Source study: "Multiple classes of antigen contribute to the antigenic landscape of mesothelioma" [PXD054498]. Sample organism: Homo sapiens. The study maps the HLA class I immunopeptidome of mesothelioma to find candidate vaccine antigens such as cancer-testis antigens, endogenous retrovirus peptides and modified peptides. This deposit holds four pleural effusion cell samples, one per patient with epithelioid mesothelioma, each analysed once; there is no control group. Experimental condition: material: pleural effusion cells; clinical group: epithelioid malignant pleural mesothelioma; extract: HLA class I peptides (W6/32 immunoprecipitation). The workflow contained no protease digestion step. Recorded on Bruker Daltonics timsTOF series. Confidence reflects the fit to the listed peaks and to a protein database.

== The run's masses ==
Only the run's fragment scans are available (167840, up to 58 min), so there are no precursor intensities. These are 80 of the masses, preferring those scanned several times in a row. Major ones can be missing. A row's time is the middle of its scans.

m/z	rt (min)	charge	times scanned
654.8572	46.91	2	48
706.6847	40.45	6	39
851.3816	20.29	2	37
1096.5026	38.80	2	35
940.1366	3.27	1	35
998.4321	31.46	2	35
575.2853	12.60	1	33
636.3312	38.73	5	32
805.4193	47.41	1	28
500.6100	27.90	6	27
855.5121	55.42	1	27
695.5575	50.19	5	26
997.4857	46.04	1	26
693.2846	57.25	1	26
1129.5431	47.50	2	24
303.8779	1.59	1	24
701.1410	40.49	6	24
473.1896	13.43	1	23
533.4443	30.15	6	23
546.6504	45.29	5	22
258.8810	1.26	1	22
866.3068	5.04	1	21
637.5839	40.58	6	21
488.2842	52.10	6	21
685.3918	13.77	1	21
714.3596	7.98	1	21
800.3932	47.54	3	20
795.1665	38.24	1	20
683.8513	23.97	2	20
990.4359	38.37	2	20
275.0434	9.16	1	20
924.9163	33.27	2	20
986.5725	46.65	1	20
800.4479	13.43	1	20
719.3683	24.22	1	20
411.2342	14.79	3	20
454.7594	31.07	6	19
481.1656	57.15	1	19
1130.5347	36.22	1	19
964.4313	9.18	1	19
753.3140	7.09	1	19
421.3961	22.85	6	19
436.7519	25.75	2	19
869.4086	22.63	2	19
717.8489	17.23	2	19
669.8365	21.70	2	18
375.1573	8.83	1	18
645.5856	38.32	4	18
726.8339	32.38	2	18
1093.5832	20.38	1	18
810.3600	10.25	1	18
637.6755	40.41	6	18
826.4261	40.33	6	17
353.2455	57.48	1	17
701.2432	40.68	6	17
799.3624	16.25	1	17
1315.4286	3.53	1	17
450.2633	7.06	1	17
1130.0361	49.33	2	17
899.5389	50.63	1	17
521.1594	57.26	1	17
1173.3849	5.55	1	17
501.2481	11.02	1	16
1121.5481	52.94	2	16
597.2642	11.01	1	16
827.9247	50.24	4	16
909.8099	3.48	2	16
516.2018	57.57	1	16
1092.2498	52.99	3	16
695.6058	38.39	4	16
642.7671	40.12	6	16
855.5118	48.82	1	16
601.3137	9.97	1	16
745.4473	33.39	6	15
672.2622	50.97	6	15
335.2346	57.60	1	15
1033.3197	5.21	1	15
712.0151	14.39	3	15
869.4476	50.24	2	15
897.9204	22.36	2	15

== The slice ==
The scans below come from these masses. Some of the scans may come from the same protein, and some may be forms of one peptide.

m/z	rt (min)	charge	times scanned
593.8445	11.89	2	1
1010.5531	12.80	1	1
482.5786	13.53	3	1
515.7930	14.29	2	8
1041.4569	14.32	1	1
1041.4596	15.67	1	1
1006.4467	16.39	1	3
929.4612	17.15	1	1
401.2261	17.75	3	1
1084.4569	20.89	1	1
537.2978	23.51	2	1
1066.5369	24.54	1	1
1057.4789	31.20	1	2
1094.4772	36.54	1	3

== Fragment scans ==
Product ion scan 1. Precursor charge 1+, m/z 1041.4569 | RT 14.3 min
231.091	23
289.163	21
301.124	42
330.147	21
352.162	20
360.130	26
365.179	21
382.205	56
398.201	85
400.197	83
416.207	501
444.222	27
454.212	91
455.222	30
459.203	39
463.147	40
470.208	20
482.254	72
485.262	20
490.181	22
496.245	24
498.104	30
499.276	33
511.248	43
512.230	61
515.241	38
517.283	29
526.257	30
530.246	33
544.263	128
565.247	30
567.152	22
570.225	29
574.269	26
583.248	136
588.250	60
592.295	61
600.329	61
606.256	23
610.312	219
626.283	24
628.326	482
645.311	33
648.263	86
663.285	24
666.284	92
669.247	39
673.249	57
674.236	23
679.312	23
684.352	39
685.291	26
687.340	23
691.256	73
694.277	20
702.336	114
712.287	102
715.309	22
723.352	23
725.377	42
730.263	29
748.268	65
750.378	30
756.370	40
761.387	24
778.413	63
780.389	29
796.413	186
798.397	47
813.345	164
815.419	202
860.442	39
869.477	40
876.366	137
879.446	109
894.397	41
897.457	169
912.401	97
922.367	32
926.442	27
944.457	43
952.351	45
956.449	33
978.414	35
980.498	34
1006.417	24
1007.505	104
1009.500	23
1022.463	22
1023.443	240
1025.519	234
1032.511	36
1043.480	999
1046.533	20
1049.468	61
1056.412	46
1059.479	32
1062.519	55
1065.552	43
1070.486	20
Interpreted peaks: 454.212 -> y4, 583.248 -> y5 +E, 712.287 -> y6 +E, 813.345 -> y7 +T, 912.401 -> y8 +V, 459.203 -> b4, 588.250 -> b5 +E, 691.256 -> b6 +C, 748.268 -> b7 +G, 876.366 -> b8 +K, 565.247 -> y5-H2O, 694.277 -> y6-H2O, 894.397 -> y8-H2O, 570.225 -> b5-H2O, 673.249 -> b6-H2O, 730.263 -> b7-H2O, 1023.443 -> prec-H2O, 455.222 -> y4 isotope
Best candidate: EVTEECGKF (near certain)

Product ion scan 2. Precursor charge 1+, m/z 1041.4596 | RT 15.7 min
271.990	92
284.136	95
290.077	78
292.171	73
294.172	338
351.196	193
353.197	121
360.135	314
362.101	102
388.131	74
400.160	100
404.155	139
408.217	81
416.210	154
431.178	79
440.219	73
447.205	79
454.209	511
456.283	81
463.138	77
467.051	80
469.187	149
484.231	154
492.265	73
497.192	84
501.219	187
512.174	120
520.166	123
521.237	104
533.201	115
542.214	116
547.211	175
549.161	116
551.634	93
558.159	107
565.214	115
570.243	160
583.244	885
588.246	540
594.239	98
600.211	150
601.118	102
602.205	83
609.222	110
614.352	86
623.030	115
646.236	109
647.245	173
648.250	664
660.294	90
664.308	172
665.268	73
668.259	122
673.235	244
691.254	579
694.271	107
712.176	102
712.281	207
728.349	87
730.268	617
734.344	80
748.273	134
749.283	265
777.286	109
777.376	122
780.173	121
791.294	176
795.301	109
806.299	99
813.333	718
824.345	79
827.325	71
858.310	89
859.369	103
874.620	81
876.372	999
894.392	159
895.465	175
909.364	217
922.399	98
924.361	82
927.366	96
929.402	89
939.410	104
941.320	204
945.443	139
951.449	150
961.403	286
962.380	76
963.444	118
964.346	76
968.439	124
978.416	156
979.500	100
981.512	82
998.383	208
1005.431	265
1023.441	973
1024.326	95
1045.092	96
Same precursor as scan 1. Shared peaks include that scan's b5, b6, b7, b8, y4, y5, y6 and y7.
Interpreted peaks: 294.172 -> y2 +KF, 351.196 -> y3 +G, 454.209 -> y4 +C, 583.244 -> y5 +E, 712.281 -> y6 +E, 813.333 -> y7 +T, 588.246 -> b5, 691.254 -> b6 +C, 748.273 -> b7 +G, 876.372 -> b8 +K, 694.271 -> y6-H2O, 795.301 -> y7-H2O, 894.392 -> y8-H2O, 570.243 -> b5-H2O, 673.235 -> b6-H2O, 730.268 -> b7-H2O, 1023.441 -> prec-H2O, 290.077 -> int(ECG), 360.135 -> int(TEE), 362.101 -> int(EEC), 463.138 -> int(TEEC)
Best candidate: EVTEECGKF (very likely)

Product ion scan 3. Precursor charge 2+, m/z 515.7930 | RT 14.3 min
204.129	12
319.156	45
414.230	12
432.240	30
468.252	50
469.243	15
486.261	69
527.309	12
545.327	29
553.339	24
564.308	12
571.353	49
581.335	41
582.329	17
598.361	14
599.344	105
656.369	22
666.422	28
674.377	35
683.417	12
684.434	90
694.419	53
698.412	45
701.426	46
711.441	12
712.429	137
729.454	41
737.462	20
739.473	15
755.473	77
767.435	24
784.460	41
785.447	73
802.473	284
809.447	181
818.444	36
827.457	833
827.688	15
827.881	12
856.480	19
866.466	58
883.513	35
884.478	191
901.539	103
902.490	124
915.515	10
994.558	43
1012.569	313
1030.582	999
Interpreted peaks: 204.129 -> y2 +GK, 319.156 -> y3 +D, 432.240 -> y4 +L, 545.327 -> y5 +I, 701.426 -> y6 +R, 802.473 -> y7 +T, 901.539 -> y8 +V, 486.261 -> b4, 599.344 -> b5 +I, 712.429 -> b6 +L, 827.457 -> b7 +D, 414.230 -> b7^2+, 884.478 -> b8 +G, 527.309 -> y5-H2O, 683.417 -> y6-H2O, 784.460 -> y7-H2O, 785.447 -> y7-NH3, 883.513 -> y8-H2O, 468.252 -> b4-H2O, 469.243 -> b4-NH3, 581.335 -> b5-H2O, 582.329 -> b5-NH3, 694.419 -> b6-H2O, 809.447 -> b7-H2O, 866.466 -> b8-H2O, 571.353 -> a5, 684.434 -> a6, 856.480 -> a8, 1030.582 -> prec
Best candidate: EVTRILDGK (near certain)

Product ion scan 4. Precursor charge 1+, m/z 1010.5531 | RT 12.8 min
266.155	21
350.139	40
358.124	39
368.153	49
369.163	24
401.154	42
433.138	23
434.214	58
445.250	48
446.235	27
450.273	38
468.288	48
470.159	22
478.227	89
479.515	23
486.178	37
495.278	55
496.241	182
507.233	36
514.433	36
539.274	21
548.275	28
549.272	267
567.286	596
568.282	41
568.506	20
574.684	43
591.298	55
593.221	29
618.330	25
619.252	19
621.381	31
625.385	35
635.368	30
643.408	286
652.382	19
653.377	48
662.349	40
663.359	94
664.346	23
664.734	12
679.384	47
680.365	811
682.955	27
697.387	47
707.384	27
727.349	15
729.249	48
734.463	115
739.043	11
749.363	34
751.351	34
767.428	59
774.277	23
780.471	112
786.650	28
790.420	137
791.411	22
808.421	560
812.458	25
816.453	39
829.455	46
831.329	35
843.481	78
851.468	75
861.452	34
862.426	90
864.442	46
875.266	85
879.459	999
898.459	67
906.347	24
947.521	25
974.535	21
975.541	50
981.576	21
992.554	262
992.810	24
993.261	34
Interpreted peaks: 643.408 -> y6, 780.471 -> y7 +H, 368.153 -> b3 +ETH, 496.241 -> b4 +K, 567.286 -> b5 +A, 680.365 -> b6 +I, 808.421 -> b7 +Q, 879.459 -> b8 +A, 549.272 -> b5-H2O, 662.349 -> b6-H2O, 790.420 -> b7-H2O, 861.452 -> b8-H2O, 862.426 -> b8-NH3, 851.468 -> a8, 992.554 -> prec-H2O, 266.155 -> int(HK), 450.273 -> int(HKAI), 369.163 -> b3 isotope, 568.282 -> b5 isotope, 791.411 -> b7-H2O isotope
Best candidate: ETHKAIQAL (near certain)

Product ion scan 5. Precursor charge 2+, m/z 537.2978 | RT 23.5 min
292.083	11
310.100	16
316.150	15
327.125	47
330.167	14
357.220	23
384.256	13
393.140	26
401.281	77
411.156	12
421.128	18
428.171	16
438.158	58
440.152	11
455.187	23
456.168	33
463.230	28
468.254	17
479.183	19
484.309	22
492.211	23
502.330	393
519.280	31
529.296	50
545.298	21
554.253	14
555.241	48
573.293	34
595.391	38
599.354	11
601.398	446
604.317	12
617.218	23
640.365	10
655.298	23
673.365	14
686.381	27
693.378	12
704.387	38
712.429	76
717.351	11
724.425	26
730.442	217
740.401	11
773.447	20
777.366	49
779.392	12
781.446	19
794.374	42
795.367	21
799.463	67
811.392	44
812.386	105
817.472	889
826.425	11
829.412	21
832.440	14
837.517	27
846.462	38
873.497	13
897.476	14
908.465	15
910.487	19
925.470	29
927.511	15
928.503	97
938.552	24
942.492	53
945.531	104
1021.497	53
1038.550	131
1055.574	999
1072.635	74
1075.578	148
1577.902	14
Interpreted peaks: 401.281 -> y3 +RIL, 502.330 -> y4 +T, 601.398 -> y5 +V, 730.442 -> y6 +E, 817.472 -> y7 +S, 945.531 -> y8 +Q, 829.412 -> b7, 942.492 -> b8 +I, 384.256 -> y3-NH3, 712.429 -> y6-H2O, 799.463 -> y7-H2O, 927.511 -> y8-H2O, 928.503 -> y8-NH3, 327.125 -> b3-NH3, 455.187 -> b4-H2O, 456.168 -> b4-NH3, 554.253 -> b5-H2O, 555.241 -> b5-NH3, 655.298 -> b6-H2O, 811.392 -> b7-H2O, 812.386 -> b7-NH3, 925.470 -> b8-NH3, 316.150 -> int(SEV), 330.167 -> int(EVT), 357.220 -> int(VTR)
Best candidate: QQSEVTRIL (near certain)

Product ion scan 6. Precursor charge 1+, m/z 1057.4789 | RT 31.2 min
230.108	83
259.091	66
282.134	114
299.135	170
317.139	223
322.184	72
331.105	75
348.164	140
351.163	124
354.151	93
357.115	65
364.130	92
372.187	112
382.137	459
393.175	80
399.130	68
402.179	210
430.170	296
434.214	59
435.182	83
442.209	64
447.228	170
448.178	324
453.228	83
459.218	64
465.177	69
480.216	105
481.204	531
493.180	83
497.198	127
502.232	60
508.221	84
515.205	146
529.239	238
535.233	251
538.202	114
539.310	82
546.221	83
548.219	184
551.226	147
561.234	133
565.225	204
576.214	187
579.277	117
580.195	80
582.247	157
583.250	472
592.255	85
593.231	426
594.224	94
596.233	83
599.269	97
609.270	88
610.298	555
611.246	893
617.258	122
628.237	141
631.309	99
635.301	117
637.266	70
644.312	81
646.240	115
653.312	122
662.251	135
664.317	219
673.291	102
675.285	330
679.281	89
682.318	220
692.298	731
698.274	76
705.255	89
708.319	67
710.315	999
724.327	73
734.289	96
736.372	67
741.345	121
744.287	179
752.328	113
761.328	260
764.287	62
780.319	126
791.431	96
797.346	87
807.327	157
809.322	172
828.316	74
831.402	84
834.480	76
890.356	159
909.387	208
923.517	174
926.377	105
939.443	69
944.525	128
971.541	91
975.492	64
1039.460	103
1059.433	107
Interpreted peaks: 348.164 -> y3 +SEL, 447.228 -> y4 +V, 610.298 -> y5 +Y, 741.345 -> y6 +M, 230.108 -> b2 +TQ, 317.139 -> b3 +S, 448.178 -> b4 +M, 611.246 -> b5 +Y, 710.315 -> b6 +V, 797.346 -> b7 +S, 926.377 -> b8 +E, 939.443 -> y8-NH3, 430.170 -> b4-H2O, 593.231 -> b5-H2O, 594.224 -> b5-NH3, 692.298 -> b6-H2O, 780.319 -> b7-NH3, 909.387 -> b8-NH3, 583.250 -> a5, 682.318 -> a6, 1039.460 -> prec-H2O, 364.130 -> int(SMY-H2O), 382.137 -> int(SMY), 481.204 -> int(SMYV)
Best candidate: TQSMYVSEL (near certain)

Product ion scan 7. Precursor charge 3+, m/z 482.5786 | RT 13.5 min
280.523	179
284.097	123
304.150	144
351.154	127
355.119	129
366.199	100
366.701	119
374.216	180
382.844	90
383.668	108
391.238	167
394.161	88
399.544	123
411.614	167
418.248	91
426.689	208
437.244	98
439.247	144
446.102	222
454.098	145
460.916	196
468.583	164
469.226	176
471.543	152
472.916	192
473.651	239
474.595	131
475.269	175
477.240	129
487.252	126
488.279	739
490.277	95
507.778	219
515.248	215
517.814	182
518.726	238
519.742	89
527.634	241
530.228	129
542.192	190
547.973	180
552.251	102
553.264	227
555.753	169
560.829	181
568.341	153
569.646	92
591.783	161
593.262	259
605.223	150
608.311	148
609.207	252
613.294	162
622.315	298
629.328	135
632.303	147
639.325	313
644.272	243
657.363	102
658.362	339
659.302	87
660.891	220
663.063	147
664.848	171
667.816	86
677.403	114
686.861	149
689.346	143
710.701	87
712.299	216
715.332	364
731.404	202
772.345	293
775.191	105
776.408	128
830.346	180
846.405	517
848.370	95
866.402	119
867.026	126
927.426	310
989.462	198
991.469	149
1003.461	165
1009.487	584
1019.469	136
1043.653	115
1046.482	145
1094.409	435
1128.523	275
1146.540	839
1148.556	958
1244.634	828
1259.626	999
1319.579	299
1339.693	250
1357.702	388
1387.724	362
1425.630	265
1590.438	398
Interpreted peaks: 304.150 -> y2 +ER, 488.279 -> y4 +AI, 731.404 -> y6 +DK, 366.199 -> y6^2+, 846.405 -> y7 +D, 1009.487 -> y8 +Y, 1146.540 -> y9 +H, 1259.626 -> y10 +I, 437.244 -> b4, 715.332 -> b6 +YD, 830.346 -> b7 +D, 515.248 -> b9^2+ +KA, 991.469 -> y8-H2O, 1128.523 -> y9-H2O
Best candidate: SVIHYDDKAIER (near certain)

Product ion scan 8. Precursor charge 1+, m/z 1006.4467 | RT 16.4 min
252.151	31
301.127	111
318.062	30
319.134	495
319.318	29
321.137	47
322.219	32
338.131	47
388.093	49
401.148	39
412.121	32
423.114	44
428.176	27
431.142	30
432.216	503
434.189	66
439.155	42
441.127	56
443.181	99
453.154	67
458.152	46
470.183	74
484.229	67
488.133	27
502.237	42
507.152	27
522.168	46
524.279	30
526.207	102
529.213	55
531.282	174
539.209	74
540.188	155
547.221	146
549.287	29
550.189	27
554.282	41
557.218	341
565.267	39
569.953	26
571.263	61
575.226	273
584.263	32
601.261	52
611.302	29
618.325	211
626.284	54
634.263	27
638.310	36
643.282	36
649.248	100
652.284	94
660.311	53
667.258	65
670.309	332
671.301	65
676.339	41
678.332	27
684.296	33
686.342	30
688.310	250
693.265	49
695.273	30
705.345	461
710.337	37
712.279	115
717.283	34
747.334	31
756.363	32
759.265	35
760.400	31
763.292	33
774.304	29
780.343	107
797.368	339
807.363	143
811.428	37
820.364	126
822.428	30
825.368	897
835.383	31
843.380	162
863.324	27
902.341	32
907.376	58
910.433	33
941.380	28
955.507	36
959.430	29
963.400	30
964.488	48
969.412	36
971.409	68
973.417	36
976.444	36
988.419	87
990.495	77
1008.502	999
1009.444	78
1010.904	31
Interpreted peaks: 319.134 -> y2 +HY, 432.216 -> y3 +I, 531.282 -> y4 +V, 618.325 -> y5 +S, 705.345 -> y6 +S, 820.364 -> y7 +D, 575.226 -> b6, 688.310 -> b7 +I, 825.368 -> b8 +H, 301.127 -> y2-H2O, 458.152 -> b5-H2O, 557.218 -> b6-H2O, 670.309 -> b7-H2O, 807.363 -> b8-H2O, 547.221 -> a6, 660.311 -> a7, 797.368 -> a8, 988.419 -> prec-H2O, 671.301 -> b7-H2O isotope
Best candidate: GEDSSVIHY (near certain)

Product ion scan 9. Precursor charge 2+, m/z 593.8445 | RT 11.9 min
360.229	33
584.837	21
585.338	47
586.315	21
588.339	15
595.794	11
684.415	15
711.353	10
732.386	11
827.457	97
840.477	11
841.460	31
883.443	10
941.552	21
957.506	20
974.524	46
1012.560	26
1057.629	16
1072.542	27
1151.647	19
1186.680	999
Relative to scan 3, the neutral mass is about 156.10 Da heavier. Moved by the same mass: that scan's y2 to 360.229 (y3 here), y4 to 588.339 (y5 here), y8 to 1057.629 (y9 here).
Interpreted peaks: 360.229 -> y3 +GKR, 588.339 -> y5 +LD, 1057.629 -> y9, 1012.560 -> b9, 584.837 -> prec-H2O^2+, 1186.680 -> prec
Best candidate: EVTRILDGKR (very likely)

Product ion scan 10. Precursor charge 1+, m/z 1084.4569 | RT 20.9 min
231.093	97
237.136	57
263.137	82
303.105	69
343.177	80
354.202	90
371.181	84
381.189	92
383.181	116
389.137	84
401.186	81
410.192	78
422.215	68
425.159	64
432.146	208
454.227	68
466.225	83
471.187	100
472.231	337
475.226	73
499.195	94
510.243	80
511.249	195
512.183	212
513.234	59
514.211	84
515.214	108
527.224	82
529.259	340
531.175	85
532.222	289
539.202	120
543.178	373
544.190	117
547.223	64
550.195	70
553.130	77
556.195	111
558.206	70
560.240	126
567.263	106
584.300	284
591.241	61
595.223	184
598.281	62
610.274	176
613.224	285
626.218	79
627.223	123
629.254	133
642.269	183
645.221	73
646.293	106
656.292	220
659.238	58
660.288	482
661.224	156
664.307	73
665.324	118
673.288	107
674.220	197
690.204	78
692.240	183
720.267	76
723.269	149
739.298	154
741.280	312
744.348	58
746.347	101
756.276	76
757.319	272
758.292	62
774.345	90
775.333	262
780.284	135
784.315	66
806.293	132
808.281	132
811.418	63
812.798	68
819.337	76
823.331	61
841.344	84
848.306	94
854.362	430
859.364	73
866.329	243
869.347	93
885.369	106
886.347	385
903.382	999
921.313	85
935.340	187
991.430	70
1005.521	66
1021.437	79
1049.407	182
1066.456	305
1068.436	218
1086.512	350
Interpreted peaks: 425.159 -> y3 +NEY, 556.195 -> y4 +M, 613.224 -> y5 +G, 741.280 -> y6 +Q, 854.362 -> y7 +L, 231.093 -> b2 +TE, 472.231 -> b4 +LQ, 529.259 -> b5 +G, 660.288 -> b6 +M, 774.345 -> b7 +N, 903.382 -> b8 +E, 595.223 -> y5-H2O, 723.269 -> y6-H2O, 454.227 -> b4-H2O, 511.249 -> b5-H2O, 642.269 -> b6-H2O, 757.319 -> b7-NH3, 885.369 -> b8-H2O, 886.347 -> b8-NH3, 746.347 -> a7, 1066.456 -> prec-H2O, 303.105 -> int(GMN), 432.146 -> int(GMNE)
Best candidate: TELQGMNEY (near certain)

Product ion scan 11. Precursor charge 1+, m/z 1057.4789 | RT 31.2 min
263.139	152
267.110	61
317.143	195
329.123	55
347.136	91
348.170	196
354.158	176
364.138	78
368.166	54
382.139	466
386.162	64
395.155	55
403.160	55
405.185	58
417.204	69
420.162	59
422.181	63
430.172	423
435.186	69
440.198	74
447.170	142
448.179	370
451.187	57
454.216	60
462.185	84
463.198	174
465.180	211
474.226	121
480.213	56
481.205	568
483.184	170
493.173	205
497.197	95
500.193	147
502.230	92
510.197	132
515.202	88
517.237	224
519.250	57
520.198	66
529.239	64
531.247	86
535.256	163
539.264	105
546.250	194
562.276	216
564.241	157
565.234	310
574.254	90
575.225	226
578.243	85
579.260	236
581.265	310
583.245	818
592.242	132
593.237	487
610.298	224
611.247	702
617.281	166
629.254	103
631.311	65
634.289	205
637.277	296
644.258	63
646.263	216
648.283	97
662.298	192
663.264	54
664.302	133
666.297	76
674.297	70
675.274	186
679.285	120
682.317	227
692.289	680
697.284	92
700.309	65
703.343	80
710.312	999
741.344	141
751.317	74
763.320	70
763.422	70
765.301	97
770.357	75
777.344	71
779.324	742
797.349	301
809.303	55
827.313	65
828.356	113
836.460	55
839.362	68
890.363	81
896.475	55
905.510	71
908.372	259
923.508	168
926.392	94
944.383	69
Same precursor as scan 6 and at about the same time. The peaks in common include that scan's b4, b5, b6, b7, b8, y3, y5 and y6.
Interpreted peaks: 348.170 -> y3 +SEL, 610.298 -> y5 +YV, 741.344 -> y6 +M, 828.356 -> y7 +S, 317.143 -> b3 +TQS, 448.179 -> b4 +M, 611.247 -> b5 +Y, 710.312 -> b6 +V, 797.349 -> b7 +S, 926.392 -> b8 +E, 430.172 -> b4-H2O, 593.237 -> b5-H2O, 692.289 -> b6-H2O, 779.324 -> b7-H2O, 908.372 -> b8-H2O, 583.245 -> a5, 682.317 -> a6, 329.123 -> int(QSM-H2O), 347.136 -> int(QSM), 382.139 -> int(SMY), 481.205 -> int(SMYV), 510.197 -> int(QSMY)
Best candidate: TQSMYVSEL (near certain)

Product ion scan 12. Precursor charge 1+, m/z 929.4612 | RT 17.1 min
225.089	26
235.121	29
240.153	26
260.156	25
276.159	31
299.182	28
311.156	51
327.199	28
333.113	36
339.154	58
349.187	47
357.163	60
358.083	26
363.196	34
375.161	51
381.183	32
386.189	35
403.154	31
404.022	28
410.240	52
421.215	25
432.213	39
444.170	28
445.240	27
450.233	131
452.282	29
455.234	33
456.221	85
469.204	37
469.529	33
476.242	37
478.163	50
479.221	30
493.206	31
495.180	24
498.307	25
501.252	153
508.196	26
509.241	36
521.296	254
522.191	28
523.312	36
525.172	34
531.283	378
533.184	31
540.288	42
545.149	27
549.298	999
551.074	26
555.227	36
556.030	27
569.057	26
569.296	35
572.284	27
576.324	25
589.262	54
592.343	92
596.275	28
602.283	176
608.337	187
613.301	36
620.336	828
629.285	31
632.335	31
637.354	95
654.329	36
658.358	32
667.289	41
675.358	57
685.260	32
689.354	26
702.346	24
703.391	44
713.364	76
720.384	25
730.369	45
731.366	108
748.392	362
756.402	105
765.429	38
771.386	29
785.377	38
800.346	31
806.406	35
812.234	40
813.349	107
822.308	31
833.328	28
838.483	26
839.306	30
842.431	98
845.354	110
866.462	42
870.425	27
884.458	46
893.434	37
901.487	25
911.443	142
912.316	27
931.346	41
Interpreted peaks: 608.337 -> y5, 842.431 -> y7 +SF, 450.233 -> b4, 549.298 -> b5 +V, 620.336 -> b6 +A, 748.392 -> b7 +Q, 531.283 -> b5-H2O, 731.366 -> b7-NH3, 592.343 -> a6, 911.443 -> prec-H2O, 363.196 -> int(SFK)
Best candidate: SSFKVAQY (near certain)

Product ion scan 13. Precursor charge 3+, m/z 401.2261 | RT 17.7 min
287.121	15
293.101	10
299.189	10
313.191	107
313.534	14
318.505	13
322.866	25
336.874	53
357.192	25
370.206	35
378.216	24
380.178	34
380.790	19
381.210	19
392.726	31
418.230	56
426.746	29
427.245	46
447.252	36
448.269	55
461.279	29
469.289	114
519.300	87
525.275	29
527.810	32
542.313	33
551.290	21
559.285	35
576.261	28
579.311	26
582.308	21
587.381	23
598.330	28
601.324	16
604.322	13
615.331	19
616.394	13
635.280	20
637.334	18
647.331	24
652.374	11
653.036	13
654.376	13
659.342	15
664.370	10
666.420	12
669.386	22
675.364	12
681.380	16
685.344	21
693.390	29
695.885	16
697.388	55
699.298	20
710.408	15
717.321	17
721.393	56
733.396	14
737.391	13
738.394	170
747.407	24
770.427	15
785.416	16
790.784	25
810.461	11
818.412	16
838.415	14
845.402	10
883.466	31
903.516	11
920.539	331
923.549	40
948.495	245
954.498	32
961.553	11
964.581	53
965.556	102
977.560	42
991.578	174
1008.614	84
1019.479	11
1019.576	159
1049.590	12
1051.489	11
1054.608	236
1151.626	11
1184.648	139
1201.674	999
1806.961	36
Interpreted peaks: no ion series assigned
Best candidate: no confident match

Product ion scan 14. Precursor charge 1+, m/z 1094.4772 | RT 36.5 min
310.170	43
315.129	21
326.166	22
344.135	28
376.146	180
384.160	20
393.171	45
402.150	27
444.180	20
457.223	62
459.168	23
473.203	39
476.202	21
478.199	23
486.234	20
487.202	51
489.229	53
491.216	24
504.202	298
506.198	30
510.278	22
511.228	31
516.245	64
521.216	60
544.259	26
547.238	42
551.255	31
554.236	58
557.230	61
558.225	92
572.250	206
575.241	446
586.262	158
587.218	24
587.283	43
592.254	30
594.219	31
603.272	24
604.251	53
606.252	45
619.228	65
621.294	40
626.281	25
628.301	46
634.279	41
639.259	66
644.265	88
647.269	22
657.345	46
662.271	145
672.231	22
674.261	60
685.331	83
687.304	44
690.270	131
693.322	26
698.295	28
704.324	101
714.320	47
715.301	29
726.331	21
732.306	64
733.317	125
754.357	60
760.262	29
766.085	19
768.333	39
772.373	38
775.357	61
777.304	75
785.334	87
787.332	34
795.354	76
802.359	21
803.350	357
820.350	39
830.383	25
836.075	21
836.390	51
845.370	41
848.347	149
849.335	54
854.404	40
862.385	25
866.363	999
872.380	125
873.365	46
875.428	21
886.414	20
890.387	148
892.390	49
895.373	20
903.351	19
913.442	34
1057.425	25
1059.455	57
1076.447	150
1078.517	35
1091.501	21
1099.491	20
Interpreted peaks: 491.216 -> y4, 606.252 -> y5 +D, 866.363 -> y7 +PY, 326.166 -> b3 +DLP, 489.229 -> b4 +Y, 604.251 -> b5 +D, 732.306 -> b6 +Q, 803.350 -> b7 +A, 890.387 -> b8 +S, 473.203 -> y4-H2O, 848.347 -> y7-H2O, 849.335 -> y7-NH3, 586.262 -> b5-H2O, 714.320 -> b6-H2O, 715.301 -> b6-NH3, 785.334 -> b7-H2O, 872.380 -> b8-H2O, 873.365 -> b8-NH3, 704.324 -> a6, 775.357 -> a7, 862.385 -> a8, 1076.447 -> prec-H2O, 315.129 -> int(DQA), 376.146 -> int(PYD), 504.202 -> int(PYDQ), 575.241 -> int(PYDQA), 662.271 -> int(PYDQAS)
Best candidate: DLPYDQASW (near certain)

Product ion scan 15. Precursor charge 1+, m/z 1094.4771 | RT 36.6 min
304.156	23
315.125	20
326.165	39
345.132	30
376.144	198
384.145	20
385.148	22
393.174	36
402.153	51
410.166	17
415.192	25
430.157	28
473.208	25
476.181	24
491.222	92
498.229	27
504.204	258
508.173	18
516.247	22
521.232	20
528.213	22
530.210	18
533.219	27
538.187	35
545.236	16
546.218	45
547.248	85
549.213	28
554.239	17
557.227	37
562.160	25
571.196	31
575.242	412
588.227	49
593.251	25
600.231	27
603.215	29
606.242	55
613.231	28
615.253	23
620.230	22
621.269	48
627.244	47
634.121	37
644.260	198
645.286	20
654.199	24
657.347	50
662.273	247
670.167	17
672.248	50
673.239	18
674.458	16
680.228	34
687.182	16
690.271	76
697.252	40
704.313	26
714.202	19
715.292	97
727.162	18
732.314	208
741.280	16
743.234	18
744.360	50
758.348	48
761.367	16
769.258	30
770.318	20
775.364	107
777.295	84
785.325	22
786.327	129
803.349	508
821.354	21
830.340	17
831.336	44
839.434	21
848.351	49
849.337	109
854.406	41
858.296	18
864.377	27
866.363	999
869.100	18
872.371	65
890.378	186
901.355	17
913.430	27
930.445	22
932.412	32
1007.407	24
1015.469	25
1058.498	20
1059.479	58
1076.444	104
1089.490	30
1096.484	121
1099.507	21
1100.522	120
The same precursor as scan 14 and at about the same time. Shared peaks include scan 14's b3, b6, b7, b8, y4, y5 and y7.
Interpreted peaks: 491.222 -> y4, 606.242 -> y5 +D, 866.363 -> y7 +PY, 326.165 -> b3 +DLP, 732.314 -> b6 +YDQ, 803.349 -> b7 +A, 890.378 -> b8 +S, 473.208 -> y4-H2O, 588.227 -> y5-H2O, 848.351 -> y7-H2O, 849.337 -> y7-NH3, 715.292 -> b6-NH3, 785.325 -> b7-H2O, 786.327 -> b7-NH3, 872.371 -> b8-H2O, 704.313 -> a6, 775.364 -> a7, 1076.444 -> prec-H2O, 315.125 -> int(DQA), 376.144 -> int(PYD), 402.153 -> int(DQAS), 504.204 -> int(PYDQ), 575.242 -> int(PYDQA), 662.273 -> int(PYDQAS)
Best candidate: DLPYDQASW (near certain)

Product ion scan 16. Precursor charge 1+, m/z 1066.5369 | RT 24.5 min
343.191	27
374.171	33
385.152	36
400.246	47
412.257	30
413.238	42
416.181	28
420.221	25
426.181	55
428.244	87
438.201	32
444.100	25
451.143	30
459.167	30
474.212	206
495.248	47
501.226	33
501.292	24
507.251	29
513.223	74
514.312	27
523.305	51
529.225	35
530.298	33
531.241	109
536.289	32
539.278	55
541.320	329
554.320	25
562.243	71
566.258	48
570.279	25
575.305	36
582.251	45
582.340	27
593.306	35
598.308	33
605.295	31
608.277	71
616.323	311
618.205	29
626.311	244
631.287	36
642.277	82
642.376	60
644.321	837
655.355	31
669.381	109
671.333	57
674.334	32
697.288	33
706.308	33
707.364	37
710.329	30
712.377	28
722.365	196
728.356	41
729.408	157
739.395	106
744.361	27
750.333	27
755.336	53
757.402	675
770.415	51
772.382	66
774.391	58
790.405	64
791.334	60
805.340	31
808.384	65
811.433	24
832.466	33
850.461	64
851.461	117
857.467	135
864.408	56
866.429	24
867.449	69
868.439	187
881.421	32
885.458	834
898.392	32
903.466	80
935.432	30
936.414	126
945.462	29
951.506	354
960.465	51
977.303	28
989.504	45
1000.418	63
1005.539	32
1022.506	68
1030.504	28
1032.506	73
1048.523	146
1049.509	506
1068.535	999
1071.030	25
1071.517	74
Interpreted peaks: 722.365 -> y6, 850.461 -> y7 +K, 951.506 -> y8 +T, 474.212 -> b4, 531.241 -> b5 +G, 644.321 -> b6 +I, 757.402 -> b7 +L, 885.458 -> b8 +Q, 513.223 -> b5-H2O, 626.311 -> b6-H2O, 739.395 -> b7-H2O, 867.449 -> b8-H2O, 868.439 -> b8-NH3, 616.323 -> a6, 729.408 -> a7, 857.467 -> a8, 1048.523 -> prec-H2O, 1049.509 -> prec-NH3, 412.257 -> int(GILQ), 413.238 -> int(EGIL), 428.244 -> int(KEGI)
Best candidate: DTKEGILQY (near certain)

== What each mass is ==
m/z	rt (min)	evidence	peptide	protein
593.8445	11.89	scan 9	EVTRILDGKR	SH3BGRL3
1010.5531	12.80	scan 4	ETHKAIQAL	PUF60
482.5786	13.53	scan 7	SVIHYDDKAIER	CHD4
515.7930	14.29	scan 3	EVTRILDGK	SH3BGRL3
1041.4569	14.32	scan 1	EVTEECGKF	PUF60
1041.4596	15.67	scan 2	EVTEECGKF	PUF60
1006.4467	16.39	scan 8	GEDSSVIHY	CHD4
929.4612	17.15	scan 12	SSFKVAQY	CHD4 (or a close relative)
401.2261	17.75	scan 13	unassigned	-
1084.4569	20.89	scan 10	TELQGMNEY	CHD4
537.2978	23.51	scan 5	QQSEVTRIL	SH3BGRL3
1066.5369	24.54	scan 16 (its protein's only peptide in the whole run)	DTKEGILQY	APP (rests on one peptide)
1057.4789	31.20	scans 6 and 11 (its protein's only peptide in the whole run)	TQSMYVSEL	TRAF6 (rests on one peptide)
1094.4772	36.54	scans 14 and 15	DLPYDQASW	CHD4

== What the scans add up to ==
- Scans 1, 2 and 4: 2 peptides of Poly(U)-binding-splicing factor PUF60 (PUF60, Q9UHX1). These scans cover residues 482-490 and 524-532 of its 559 residues.
- Scans 3, 5 and 9: 3 peptides of SH3 domain-binding glutamic acid-rich-like protein 3 (SH3BGRL3, Q9H299). These scans cover residues 20-32 of its 93 residues.
- Scans 7, 8, 10, 12, 14 and 15: 5 peptides of Chromodomain-helicase-DNA-binding protein 4 (CHD4, Q14839). These scans cover residues 646-654, 1241-1256, 1268-1276 and 1278-1285 of its 1912 residues. 1 of the peptides could also come from a close relative.